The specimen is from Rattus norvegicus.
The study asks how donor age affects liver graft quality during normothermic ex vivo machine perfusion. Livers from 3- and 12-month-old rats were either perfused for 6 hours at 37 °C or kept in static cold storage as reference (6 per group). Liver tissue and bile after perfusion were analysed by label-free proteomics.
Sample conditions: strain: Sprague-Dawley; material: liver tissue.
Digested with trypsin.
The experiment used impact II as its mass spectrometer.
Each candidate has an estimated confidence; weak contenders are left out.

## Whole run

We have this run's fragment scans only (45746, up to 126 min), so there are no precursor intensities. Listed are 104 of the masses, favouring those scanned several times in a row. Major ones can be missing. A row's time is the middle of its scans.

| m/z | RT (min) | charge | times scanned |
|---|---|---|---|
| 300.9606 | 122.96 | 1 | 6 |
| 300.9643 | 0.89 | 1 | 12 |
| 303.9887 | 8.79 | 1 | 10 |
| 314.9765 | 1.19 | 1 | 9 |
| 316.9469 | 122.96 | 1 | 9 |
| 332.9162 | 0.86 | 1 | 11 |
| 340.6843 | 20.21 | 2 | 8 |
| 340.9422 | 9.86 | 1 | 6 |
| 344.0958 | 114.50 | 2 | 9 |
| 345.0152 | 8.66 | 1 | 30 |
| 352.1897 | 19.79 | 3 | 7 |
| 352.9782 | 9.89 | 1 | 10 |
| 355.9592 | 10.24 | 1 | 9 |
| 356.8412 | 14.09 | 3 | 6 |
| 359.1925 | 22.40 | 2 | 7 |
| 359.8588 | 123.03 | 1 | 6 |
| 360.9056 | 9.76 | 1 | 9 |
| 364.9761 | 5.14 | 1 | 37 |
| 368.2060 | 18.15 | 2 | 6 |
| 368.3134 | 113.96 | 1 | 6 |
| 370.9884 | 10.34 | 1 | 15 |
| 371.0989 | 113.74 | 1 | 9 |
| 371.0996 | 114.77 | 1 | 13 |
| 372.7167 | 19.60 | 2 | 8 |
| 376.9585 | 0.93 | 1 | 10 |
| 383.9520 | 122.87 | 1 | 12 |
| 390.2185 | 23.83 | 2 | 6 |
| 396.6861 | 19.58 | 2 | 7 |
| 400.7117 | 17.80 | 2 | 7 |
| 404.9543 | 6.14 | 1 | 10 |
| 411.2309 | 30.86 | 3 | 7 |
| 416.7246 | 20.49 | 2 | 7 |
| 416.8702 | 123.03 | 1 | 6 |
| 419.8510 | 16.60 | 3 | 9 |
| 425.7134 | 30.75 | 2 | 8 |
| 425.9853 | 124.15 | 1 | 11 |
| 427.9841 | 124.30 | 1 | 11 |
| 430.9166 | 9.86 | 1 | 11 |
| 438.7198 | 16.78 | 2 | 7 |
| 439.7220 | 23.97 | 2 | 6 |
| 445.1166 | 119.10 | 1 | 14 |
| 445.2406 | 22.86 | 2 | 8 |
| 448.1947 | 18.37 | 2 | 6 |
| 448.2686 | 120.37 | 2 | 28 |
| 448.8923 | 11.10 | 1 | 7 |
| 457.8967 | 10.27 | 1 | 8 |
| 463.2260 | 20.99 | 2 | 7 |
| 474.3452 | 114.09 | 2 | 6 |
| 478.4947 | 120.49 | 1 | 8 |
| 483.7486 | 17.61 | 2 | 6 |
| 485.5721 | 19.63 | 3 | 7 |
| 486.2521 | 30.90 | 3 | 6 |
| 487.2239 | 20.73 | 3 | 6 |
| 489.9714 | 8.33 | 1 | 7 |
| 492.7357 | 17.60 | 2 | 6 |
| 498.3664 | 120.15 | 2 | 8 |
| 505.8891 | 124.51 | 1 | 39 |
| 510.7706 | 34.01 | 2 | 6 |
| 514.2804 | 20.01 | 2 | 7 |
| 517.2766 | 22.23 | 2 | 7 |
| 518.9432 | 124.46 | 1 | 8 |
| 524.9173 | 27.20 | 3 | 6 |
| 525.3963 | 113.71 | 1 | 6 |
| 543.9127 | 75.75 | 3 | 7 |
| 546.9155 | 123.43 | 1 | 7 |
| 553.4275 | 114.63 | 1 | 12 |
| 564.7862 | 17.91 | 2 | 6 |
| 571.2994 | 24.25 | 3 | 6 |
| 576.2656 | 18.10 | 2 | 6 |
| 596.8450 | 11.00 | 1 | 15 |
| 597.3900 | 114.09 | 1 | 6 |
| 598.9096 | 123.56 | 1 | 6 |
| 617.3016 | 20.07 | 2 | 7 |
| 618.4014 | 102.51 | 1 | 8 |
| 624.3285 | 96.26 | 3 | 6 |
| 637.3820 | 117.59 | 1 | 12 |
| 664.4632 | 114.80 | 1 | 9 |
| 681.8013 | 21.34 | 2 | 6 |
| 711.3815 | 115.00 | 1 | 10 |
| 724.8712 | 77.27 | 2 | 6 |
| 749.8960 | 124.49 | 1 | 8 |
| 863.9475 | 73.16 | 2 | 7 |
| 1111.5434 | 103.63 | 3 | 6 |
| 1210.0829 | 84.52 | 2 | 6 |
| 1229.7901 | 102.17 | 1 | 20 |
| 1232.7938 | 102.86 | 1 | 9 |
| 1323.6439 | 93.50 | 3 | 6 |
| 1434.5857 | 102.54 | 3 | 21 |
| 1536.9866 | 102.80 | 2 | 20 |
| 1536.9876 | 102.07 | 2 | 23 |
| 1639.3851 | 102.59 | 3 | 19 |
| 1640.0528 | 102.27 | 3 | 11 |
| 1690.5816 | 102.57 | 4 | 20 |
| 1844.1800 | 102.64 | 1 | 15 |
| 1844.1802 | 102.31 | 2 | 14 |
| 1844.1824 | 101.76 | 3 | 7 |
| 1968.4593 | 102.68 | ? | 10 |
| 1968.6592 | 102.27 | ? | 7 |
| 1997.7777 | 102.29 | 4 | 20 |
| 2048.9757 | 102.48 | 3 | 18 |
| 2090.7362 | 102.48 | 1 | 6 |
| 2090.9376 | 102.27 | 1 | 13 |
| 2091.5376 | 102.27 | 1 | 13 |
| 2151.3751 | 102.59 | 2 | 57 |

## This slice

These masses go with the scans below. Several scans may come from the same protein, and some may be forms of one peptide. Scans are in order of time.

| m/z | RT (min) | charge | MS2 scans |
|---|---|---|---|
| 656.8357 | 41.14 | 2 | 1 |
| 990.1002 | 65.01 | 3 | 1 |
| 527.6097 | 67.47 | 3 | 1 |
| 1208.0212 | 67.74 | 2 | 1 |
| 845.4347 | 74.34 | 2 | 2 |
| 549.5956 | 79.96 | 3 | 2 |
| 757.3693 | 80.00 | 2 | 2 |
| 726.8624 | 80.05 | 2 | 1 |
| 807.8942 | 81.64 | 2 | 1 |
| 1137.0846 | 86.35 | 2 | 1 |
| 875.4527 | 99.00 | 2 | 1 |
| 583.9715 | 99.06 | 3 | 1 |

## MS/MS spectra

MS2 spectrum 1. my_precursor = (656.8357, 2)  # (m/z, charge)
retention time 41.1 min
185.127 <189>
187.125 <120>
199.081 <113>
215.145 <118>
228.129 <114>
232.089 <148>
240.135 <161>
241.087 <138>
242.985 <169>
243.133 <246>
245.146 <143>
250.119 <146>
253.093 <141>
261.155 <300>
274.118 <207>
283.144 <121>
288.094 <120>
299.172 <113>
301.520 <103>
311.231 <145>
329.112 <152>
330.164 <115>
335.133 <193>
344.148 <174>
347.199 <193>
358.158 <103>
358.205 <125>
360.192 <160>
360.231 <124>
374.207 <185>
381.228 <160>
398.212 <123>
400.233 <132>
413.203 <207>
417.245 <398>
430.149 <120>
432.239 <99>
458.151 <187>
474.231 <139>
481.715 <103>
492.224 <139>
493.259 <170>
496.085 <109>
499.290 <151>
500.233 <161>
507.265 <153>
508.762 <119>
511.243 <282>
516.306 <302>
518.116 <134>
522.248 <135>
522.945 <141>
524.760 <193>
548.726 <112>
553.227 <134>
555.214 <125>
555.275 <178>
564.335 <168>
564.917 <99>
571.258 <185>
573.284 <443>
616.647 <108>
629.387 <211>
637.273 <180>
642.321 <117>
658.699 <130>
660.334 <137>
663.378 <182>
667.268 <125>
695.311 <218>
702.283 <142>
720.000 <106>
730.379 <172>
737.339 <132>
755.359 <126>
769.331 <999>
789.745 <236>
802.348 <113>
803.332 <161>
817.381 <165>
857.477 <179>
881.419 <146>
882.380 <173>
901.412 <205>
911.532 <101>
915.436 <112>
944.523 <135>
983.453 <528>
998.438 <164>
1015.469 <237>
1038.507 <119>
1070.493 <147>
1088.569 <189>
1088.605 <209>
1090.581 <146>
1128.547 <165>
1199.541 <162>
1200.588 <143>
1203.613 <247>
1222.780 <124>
Putative peptide: IAINVNDPEAEK
Certainty: strong
Next best: nothing close
Protein: inorganic diphosphatase (Ppa2, A6HVU8)
Fragment matches:
* 573.284 = y(5)
* 1015.469 = y(9)
* 901.412 = y(8)
* 347.199 = y(3)
* 185.127 = b(2)
* 555.275 = y(5)-H2O
* 1128.547 = y(10)
* 998.438 = y(9)-NH3
* 330.164 = y(3)-NH3
* 802.348 = y(7)

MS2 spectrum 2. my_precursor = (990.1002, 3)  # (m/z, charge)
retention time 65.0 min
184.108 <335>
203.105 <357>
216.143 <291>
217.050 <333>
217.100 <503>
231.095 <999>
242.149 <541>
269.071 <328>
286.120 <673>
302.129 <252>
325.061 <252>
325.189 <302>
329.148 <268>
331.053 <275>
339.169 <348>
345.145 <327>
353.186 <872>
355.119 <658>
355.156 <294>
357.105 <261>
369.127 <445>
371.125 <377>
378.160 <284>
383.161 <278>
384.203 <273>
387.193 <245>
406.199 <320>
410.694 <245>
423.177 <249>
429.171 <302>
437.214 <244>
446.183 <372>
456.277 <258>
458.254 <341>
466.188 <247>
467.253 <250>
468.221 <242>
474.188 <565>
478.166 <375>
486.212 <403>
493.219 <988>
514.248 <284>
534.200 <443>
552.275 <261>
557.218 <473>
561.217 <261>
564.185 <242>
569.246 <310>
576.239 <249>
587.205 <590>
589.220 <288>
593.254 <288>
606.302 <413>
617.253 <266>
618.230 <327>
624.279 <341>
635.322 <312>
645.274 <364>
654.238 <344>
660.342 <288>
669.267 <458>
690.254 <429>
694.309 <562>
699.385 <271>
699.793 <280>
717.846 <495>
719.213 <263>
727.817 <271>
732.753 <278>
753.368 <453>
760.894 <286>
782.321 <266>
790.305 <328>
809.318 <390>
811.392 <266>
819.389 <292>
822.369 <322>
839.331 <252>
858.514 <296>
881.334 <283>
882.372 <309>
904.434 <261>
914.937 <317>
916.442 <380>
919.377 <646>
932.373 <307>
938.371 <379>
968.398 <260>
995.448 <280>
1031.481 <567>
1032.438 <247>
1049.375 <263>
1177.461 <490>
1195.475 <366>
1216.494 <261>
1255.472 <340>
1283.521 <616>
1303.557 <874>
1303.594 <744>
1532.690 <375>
Putative peptide: TEFSTQEDEQLQTQGNTDYFLSSGDK
Certainty: very strong
Next best: nothing close
Protein: Phytanoyl-CoA dioxygenase domain-containing protein 1 (Phyhd1, Q5BJP9)
Fragment matches:
* 231.095 = b(2)
* 493.219 = y(5)
* 1303.594 = y(12)
* 1031.481 = y(9)
* 694.309 = b(6)
* 1177.461 = b(10)-H2O
* 753.368 = y(7)
* 606.302 = y(6)
* 916.442 = y(8)
* 938.371 = b(8)
* 1532.690 = y(14)
* 1195.475 = b(10)
* 203.105 = a(2)
* 822.369 = y(15)-NH3 2+
* 406.199 = y(4)
* 378.160 = b(3)
* 302.129 = y(3)-NH3

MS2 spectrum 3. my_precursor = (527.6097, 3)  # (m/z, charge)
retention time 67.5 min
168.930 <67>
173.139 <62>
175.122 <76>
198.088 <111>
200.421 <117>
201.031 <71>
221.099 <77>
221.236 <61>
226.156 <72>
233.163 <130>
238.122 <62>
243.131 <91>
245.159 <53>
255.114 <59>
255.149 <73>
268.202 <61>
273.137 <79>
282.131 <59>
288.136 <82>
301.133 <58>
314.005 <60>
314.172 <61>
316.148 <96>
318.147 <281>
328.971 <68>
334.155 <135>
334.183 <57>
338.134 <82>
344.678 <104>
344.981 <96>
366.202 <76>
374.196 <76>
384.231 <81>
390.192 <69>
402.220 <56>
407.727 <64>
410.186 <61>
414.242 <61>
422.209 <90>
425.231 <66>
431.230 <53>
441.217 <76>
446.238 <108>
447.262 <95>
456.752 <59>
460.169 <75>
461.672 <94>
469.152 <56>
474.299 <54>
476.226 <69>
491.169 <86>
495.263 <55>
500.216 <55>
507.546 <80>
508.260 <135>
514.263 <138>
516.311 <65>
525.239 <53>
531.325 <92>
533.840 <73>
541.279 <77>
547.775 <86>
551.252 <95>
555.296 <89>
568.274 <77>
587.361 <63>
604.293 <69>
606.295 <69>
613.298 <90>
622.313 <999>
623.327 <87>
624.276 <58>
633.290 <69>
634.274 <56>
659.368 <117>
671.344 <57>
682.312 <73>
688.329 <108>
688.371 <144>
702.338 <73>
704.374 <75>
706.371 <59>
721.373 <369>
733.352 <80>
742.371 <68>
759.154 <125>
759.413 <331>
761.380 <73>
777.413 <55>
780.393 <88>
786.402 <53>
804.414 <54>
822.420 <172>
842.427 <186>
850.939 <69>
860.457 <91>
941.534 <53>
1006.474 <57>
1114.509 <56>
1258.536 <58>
Putative peptide: KPGYLEATVNWFR
Certainty: very strong
Next best: nothing close
Protein: inorganic diphosphatase (Ppa2, A6HVU8)
Fragment matches:
* 622.313 = y(4)
* 721.373 = y(5)
* 759.413 = b(7)
* 318.147 = internal-PGY
* 842.427 = b(8)-H2O
* 822.420 = y(6)
* 688.371 = b(6)
* 508.260 = y(3)
* 446.238 = b(4)
* 860.457 = b(8)
* 422.209 = b(8)-NH3 2+
* 175.122 = y(1)
* 226.156 = b(2)
* 742.371 = b(7)-NH3
* 314.172 = internal-LEA
* 671.344 = b(6)-NH3
* 804.414 = y(6)-H2O
* 431.230 = internal-PGYL

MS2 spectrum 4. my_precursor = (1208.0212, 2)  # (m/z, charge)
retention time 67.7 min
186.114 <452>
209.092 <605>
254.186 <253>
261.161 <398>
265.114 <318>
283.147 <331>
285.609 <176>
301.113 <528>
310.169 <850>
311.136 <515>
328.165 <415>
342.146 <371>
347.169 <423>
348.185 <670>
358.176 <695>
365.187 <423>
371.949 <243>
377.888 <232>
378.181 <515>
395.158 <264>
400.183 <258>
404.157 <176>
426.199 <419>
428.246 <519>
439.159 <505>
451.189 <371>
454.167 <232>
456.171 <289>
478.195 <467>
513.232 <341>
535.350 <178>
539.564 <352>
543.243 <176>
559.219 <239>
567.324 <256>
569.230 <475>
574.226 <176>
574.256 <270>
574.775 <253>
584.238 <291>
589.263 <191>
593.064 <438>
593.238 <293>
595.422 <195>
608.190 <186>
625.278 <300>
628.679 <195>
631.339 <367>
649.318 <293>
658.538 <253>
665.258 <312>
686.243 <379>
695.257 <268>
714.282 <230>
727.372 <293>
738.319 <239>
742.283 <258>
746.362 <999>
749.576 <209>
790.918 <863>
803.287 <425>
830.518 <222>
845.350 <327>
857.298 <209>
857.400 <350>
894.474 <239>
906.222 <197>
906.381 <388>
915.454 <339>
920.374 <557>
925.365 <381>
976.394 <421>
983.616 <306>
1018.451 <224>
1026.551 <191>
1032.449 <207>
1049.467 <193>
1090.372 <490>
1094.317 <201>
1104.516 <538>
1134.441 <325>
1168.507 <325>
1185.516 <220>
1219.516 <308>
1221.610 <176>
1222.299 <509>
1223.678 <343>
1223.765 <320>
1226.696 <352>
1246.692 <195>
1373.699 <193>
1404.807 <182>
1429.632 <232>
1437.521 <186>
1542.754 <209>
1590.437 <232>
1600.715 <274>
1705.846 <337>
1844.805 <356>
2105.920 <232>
Putative peptide: FYFNGEYAGFDETQPTAESGGK
Certainty: weak
Next best: nothing close
Protein: Phosphoserine phosphatase (Psph, Q5M819), if the peptide is right
Fragment matches:
* 746.362 = y(8)
* 348.185 = y(4)
* 1104.516 = y(11)
* 311.136 = b(2)
* 857.400 = y(9)-NH3

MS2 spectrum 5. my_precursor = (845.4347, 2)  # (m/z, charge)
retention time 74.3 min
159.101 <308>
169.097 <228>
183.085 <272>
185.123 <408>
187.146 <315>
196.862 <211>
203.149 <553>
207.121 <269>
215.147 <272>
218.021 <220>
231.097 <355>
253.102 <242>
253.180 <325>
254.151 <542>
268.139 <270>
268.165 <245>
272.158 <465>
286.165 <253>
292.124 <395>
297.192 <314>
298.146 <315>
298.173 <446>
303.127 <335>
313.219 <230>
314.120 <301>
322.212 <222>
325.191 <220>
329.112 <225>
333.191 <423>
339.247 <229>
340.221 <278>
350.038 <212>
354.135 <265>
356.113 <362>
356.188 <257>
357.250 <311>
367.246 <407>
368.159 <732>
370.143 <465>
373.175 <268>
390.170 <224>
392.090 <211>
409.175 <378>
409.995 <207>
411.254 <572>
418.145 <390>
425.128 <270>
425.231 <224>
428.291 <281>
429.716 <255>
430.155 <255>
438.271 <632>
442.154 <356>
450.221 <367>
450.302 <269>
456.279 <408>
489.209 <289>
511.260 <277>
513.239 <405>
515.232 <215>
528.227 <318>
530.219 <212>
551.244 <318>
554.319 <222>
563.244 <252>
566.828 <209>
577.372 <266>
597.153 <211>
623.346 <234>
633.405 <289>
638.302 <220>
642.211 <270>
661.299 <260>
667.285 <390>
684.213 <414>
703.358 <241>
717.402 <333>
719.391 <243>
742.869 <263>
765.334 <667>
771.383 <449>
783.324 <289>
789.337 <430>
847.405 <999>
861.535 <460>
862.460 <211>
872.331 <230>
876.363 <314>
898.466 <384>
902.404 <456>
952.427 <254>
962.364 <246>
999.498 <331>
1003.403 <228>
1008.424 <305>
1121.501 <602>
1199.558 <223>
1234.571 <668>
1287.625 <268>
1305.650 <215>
Putative peptide: LGTLALIDQSETDWK
Certainty: very strong
Next best: nothing close
Protein: inorganic diphosphatase (Ppa2, A6HVU8)
Fragment matches:
* 1234.571 = y(10)
* 765.334 = y(6)
* 438.271 = b(5)-H2O
* 1121.501 = y(9)
* 254.151 = b(3)-H2O
* 272.158 = b(3)
* 333.191 = y(2)
* 456.279 = b(5)
* 876.363 = y(7)-NH3
* 1008.424 = y(8)
* 1287.625 = y(11)-H2O

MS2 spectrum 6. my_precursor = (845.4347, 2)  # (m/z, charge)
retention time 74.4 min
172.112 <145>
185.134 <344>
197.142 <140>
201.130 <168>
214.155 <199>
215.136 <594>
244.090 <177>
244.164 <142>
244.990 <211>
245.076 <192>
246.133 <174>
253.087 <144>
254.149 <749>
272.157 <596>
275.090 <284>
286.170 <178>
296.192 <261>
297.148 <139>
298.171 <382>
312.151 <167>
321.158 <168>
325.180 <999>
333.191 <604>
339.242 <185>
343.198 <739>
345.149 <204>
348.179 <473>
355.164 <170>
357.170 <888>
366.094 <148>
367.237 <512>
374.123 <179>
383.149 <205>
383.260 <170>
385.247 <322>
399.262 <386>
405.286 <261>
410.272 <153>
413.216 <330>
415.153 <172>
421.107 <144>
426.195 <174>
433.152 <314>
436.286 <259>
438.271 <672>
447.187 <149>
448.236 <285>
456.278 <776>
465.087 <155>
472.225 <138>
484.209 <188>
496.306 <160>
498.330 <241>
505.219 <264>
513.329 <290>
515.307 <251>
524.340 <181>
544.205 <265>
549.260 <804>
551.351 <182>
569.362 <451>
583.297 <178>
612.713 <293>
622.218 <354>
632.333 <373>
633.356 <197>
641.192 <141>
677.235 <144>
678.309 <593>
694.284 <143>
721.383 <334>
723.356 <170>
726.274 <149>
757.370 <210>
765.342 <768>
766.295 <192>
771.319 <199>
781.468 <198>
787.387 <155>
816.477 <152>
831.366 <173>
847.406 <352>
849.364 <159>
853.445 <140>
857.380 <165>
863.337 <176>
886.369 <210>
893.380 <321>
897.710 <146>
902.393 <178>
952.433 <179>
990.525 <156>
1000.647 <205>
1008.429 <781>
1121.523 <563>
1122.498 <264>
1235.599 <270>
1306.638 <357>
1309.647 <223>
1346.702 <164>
The same precursor as scan 5 and at about the same time. Shared peaks include that scan's b(3), b(5), y(2), y(6), y(8) and y(9).
Putative peptide: LGTLALIDQSETDWK
Certainty: very strong
Next best: nothing close
Protein: inorganic diphosphatase (Ppa2, A6HVU8)
Fragment matches:
* 549.260 = y(4)
* 1008.429 = y(8)
* 456.278 = b(5)
* 765.342 = y(6)
* 254.149 = b(3)-H2O
* 343.198 = internal-GTLA
* 438.271 = b(5)-H2O
* 333.191 = y(2)
* 272.157 = b(3)
* 678.309 = y(5)
* 1121.523 = y(9)
* 367.237 = b(4)-H2O
* 569.362 = b(6)
* 399.262 = internal-TLAL
* 385.247 = b(4)
* 551.351 = b(6)-H2O
* 244.164 = a(3)

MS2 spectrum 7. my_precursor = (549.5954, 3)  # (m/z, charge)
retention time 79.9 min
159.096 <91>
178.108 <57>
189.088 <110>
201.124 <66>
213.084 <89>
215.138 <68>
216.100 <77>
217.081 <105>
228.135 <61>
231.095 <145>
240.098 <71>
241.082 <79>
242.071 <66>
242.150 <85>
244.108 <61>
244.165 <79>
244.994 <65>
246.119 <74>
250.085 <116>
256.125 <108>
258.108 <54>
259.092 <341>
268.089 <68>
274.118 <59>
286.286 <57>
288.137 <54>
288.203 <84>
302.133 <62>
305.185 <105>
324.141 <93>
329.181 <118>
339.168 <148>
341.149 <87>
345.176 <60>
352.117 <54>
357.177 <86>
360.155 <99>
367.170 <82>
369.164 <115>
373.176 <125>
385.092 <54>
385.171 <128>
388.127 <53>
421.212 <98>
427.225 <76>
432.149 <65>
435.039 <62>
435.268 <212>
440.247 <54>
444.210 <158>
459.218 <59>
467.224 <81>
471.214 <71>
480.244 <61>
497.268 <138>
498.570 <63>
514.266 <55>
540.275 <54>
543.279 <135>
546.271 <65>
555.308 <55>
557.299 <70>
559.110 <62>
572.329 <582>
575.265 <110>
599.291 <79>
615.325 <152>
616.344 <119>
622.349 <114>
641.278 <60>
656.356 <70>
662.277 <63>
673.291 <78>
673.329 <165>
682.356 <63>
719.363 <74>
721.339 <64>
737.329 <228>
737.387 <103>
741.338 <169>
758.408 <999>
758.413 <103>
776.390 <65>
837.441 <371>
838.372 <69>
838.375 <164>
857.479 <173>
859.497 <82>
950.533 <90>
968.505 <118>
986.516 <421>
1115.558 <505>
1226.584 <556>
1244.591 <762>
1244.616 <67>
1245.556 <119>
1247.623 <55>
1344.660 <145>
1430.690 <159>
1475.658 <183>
Putative peptide: ESSVEEEVWHFLR
Certainty: very strong
Next best: nothing close
Protein: inorganic diphosphatase (Ppa2, A6HVU8)
Fragment matches:
* 758.408 = y(5)
* 572.329 = y(4)
* 1226.584 = y(9)-H2O
* 1115.558 = y(8)
* 986.516 = y(7)
* 435.268 = y(3)
* 857.479 = y(6)
* 1430.690 = y(11)
* 385.171 = b(4)-H2O
* 968.505 = y(7)-H2O
* 189.088 = a(2)
* 217.081 = b(2)
* 288.203 = y(2)
* 471.214 = internal-WHF
* 1244.616 = y(9)
* 555.308 = y(4)-NH3

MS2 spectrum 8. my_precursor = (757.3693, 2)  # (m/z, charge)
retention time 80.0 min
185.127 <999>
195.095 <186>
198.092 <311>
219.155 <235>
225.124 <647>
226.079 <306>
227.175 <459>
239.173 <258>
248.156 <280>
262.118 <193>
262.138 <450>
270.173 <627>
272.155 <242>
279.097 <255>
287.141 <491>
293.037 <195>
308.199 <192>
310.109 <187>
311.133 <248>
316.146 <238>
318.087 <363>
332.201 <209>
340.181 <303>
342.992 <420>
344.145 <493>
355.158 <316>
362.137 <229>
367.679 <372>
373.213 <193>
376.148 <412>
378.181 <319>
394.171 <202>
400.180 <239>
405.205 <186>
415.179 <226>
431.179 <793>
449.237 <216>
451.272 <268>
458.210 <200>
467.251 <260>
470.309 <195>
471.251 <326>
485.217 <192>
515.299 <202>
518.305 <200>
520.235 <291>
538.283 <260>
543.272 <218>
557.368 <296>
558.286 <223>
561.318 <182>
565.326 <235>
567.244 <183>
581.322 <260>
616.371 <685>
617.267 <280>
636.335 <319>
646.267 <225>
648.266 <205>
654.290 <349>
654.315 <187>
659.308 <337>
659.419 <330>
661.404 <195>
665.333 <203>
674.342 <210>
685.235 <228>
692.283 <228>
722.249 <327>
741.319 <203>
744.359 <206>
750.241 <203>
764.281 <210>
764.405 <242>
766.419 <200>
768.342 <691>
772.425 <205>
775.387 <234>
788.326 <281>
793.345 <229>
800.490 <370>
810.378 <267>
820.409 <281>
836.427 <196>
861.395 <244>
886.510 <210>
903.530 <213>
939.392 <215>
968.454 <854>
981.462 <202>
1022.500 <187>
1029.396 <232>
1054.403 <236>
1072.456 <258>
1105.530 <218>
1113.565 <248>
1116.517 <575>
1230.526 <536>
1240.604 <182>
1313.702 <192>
Putative peptide: IAVDFSLDDIYDK
Certainty: moderate
Next best: nothing close
Protein: Very-long-chain 3-oxoacyl-CoA reductase (Hsd17b12, Q6P7R8), if the peptide is right
Fragment matches:
* 185.127 = b(2)
* 968.454 = y(8)
* 768.342 = y(6)
* 262.138 = y(2)
* 538.283 = y(4)

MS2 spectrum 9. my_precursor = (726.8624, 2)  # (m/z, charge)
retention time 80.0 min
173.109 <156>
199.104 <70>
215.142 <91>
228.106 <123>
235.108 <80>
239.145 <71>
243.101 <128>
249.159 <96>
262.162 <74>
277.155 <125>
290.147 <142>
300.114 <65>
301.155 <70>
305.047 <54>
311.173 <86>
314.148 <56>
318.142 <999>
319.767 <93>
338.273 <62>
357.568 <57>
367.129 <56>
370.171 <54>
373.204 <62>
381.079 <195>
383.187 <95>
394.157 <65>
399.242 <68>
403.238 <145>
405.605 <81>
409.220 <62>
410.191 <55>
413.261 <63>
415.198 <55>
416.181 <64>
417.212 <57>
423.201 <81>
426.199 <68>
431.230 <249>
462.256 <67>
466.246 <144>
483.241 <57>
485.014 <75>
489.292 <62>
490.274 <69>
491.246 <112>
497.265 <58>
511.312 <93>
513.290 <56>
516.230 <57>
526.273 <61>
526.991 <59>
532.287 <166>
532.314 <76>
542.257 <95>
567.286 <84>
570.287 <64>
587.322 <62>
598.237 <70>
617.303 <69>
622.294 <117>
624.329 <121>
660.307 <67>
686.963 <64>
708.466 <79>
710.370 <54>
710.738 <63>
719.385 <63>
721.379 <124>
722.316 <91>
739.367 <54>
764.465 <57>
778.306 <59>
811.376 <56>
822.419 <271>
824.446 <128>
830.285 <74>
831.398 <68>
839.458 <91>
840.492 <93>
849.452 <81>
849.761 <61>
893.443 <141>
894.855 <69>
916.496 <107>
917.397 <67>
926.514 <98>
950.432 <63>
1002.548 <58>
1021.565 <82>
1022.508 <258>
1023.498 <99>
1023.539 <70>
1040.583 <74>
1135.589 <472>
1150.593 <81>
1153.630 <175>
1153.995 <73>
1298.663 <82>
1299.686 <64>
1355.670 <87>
Relative to scan 3, the neutral mass is about 128.10 Da lighter. Recurring here: scan 3's y(5) and y(6). Shifted by that mass: that scan's b(4) to 318.142 (b(3) here).
Putative peptide: PGYLEATVNWFR
Certainty: very strong
Next best: nothing close
Protein: inorganic diphosphatase (Ppa2, A6HVU8)
Fragment matches:
* 318.142 = b(3)
* 1135.589 = y(9)
* 822.419 = y(6)
* 1022.508 = y(8)
* 431.230 = b(4)
* 290.147 = a(3)
* 721.379 = y(5)
* 491.246 = y(3)-NH3
* 542.257 = b(5)-H2O
* 1355.670 = y(11)
* 1298.663 = y(10)

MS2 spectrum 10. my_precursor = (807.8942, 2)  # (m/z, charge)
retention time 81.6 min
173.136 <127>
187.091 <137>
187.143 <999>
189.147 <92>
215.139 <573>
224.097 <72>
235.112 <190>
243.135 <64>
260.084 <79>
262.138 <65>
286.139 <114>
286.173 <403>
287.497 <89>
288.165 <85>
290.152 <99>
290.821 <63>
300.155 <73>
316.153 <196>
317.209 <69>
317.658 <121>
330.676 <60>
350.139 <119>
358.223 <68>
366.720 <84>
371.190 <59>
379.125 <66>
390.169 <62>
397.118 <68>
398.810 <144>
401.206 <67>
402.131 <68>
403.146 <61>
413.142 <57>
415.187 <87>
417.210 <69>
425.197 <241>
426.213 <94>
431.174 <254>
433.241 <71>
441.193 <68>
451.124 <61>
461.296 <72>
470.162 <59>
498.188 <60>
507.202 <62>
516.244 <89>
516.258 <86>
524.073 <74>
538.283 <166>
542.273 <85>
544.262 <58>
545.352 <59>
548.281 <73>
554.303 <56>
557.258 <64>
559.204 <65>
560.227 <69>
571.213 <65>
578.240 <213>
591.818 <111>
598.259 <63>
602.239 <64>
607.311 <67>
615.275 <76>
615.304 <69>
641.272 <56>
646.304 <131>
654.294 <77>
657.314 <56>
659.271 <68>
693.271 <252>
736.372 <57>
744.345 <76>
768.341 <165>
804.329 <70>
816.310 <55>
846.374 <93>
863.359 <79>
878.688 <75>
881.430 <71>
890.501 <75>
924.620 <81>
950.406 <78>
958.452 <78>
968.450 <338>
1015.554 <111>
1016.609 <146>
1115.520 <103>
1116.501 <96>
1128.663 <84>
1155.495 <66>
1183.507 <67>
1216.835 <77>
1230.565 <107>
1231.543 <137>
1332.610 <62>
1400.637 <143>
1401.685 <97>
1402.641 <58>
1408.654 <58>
Putative peptide: TIAVDFSLDDIYDK
Certainty: very strong
Next best: nothing close
Protein: Very-long-chain 3-oxoacyl-CoA reductase (Hsd17b12, Q6P7R8)
Fragment matches:
* 187.143 = a(2)
* 215.139 = b(2)
* 286.173 = b(3)
* 968.450 = y(8)
* 431.174 = internal-SLDD
* 425.197 = y(3)
* 538.283 = y(4)
* 768.341 = y(6)
* 1400.637 = y(12)
* 286.139 = internal-AVD
* 1230.565 = y(10)
* 1115.520 = y(9)
* 881.430 = y(7)
* 262.138 = y(2)
* 507.202 = internal-DDIY

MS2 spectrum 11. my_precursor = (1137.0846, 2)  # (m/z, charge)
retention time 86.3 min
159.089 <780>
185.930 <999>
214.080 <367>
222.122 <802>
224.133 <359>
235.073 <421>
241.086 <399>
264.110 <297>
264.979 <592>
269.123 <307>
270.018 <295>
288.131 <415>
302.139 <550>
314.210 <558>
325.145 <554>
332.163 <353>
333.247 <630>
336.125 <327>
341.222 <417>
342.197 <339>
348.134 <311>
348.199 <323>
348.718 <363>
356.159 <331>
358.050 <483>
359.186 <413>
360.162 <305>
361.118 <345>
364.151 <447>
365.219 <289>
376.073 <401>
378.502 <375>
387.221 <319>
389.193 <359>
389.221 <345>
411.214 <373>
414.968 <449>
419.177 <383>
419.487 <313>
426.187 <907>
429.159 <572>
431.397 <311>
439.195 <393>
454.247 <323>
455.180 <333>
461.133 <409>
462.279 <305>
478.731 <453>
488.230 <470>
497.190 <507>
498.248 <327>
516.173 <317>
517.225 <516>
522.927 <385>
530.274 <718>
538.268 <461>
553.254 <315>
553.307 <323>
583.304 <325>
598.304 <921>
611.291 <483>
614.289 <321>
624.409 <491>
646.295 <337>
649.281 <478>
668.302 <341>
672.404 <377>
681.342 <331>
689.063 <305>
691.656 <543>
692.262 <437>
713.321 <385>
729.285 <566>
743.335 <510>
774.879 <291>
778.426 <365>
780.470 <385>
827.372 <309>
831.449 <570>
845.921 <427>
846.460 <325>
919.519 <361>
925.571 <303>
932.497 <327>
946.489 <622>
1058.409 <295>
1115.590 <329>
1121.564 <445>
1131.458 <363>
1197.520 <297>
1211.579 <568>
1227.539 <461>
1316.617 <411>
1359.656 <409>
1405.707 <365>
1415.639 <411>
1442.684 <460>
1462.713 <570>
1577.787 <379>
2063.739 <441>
Putative peptide: ESSLILAVTPANMDLANSDALK
Certainty: weak
Next best: nothing close
Protein: Dynamin-2 (Dnm2, P39052), if the peptide is right
Fragment matches:
* 530.274 = b(5)
* 946.489 = y(9)
* 831.449 = y(8)
* 314.210 = y(3)-NH3
* 1442.684 = y(14)-H2O
* 1359.656 = y(13)

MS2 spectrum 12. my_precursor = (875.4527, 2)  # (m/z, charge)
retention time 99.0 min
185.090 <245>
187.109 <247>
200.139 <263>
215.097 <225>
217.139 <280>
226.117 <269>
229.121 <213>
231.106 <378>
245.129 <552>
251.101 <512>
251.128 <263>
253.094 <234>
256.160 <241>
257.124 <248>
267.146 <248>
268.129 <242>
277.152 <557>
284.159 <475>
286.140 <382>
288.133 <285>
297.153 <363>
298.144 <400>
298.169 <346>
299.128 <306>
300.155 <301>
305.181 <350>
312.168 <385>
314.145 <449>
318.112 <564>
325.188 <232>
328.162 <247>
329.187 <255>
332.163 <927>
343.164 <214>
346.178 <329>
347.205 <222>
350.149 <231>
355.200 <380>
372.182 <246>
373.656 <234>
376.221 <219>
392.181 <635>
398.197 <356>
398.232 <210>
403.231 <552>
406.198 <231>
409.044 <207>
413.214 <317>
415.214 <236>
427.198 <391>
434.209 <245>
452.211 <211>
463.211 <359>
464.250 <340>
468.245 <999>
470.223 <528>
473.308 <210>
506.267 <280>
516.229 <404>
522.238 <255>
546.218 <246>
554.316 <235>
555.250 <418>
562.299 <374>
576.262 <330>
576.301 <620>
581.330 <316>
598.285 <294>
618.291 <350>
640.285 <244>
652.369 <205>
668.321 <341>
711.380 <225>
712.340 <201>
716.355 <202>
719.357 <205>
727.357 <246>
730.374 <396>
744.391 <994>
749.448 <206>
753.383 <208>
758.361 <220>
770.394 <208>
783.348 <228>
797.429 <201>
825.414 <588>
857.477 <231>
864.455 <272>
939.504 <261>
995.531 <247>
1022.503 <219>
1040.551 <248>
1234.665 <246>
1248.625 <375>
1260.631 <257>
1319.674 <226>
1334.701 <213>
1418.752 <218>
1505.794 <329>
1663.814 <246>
Putative peptide: FPSVADLYLYLYSAK
Certainty: very strong
Next best: nothing close
Protein: Glycine--tRNA ligase (Gars1, Q5I0G4)
Fragment matches:
* 468.245 = y(4)
* 744.391 = y(6)
* 332.163 = b(3)
* 392.181 = internal-DLY
* 245.129 = b(2)
* 470.223 = internal-PSVAD
* 284.159 = internal-PSV
* 314.145 = b(3)-H2O
* 730.374 = b(7)
* 286.140 = internal-VAD
* 355.200 = internal-PSVA
* 305.181 = y(3)
* 1505.794 = y(13)
* 413.214 = b(4)-H2O
* 581.330 = y(5)
* 300.155 = internal-ADL
* 200.139 = y(2)-H2O
* 727.357 = y(6)-NH3
* 857.477 = y(7)
* 1319.674 = y(11)
* 1418.752 = y(12)

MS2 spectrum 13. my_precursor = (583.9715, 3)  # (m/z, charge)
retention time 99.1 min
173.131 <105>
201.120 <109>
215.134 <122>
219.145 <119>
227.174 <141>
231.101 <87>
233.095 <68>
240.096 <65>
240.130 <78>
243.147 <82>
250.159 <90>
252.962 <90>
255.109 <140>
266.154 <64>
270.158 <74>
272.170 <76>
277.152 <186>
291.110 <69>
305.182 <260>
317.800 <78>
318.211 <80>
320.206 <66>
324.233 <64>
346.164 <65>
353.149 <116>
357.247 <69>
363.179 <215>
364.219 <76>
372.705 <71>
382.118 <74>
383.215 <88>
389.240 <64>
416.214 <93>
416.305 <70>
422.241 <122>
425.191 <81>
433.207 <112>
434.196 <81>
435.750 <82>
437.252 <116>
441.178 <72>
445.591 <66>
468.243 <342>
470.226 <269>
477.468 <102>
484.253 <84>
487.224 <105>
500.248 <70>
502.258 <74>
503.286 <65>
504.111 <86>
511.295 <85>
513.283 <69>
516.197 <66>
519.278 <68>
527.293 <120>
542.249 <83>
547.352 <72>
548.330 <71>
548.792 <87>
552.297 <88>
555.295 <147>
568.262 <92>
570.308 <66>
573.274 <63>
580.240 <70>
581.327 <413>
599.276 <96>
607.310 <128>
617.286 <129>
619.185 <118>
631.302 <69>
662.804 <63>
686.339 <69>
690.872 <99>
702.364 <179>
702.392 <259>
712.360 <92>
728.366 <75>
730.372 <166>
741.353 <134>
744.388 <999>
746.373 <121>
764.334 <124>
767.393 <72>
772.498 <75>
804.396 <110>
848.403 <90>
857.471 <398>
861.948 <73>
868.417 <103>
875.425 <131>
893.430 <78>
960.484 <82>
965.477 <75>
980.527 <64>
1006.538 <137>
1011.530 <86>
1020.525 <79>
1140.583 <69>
The same neutral mass as scan 12, in a different charge state and at about the same time. Shared peaks include that scan's b(7), y(3), y(4), y(5), y(6) and y(7).
Putative peptide: FPSVADLYLYLYSAK
Certainty: very strong
Next best: nothing close
Protein: Glycine--tRNA ligase (Gars1, Q5I0G4)
Fragment matches:
* 744.388 = y(6)
* 581.327 = y(5)
* 857.471 = y(7)
* 468.243 = y(4)
* 305.182 = y(3)
* 730.372 = b(7)
* 1006.538 = b(9)
* 875.425 = b(8)-H2O
* 617.286 = b(6)
* 201.120 = y(2)-NH3
* 599.276 = b(6)-H2O
* 712.360 = b(7)-H2O
* 484.253 = b(5)-H2O
* 1020.525 = y(8)
* 893.430 = b(8)
* 502.258 = b(5)
* 372.705 = y(6) 2+

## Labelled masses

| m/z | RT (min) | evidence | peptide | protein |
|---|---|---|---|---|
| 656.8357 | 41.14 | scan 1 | IAINVNDPEAEK | Ppa2 |
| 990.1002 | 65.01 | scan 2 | TEFSTQEDEQLQTQGNTDYFLSSGDK | Phyhd1 |
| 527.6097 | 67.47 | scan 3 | KPGYLEATVNWFR | Ppa2 |
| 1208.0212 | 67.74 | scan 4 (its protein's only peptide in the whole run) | FYFNGEYAGFDETQPTAESGGK (uncertain) | Psph, if the peptide is right (rests on one peptide) |
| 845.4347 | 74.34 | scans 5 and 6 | LGTLALIDQSETDWK | Ppa2 |
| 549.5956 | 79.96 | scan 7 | ESSVEEEVWHFLR | Ppa2 |
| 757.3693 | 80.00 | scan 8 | IAVDFSLDDIYDK (uncertain) | Hsd17b12, if the peptide is right |
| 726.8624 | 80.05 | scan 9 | PGYLEATVNWFR | Ppa2 |
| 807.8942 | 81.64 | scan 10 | TIAVDFSLDDIYDK | Hsd17b12 |
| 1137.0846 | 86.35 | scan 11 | ESSLILAVTPANMDLANSDALK (uncertain) | Dnm2, if the peptide is right |
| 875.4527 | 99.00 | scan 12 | FPSVADLYLYLYSAK | Gars1 |
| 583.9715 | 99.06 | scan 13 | FPSVADLYLYLYSAK | Gars1 |

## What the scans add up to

- Scans 1, 3, 5, 6, 7 and 9: 5 peptides of inorganic diphosphatase (Ppa2, A6HVU8). These scans cover residues 155-169, 171-182, 193-205 and 288-300 of its 301 residues.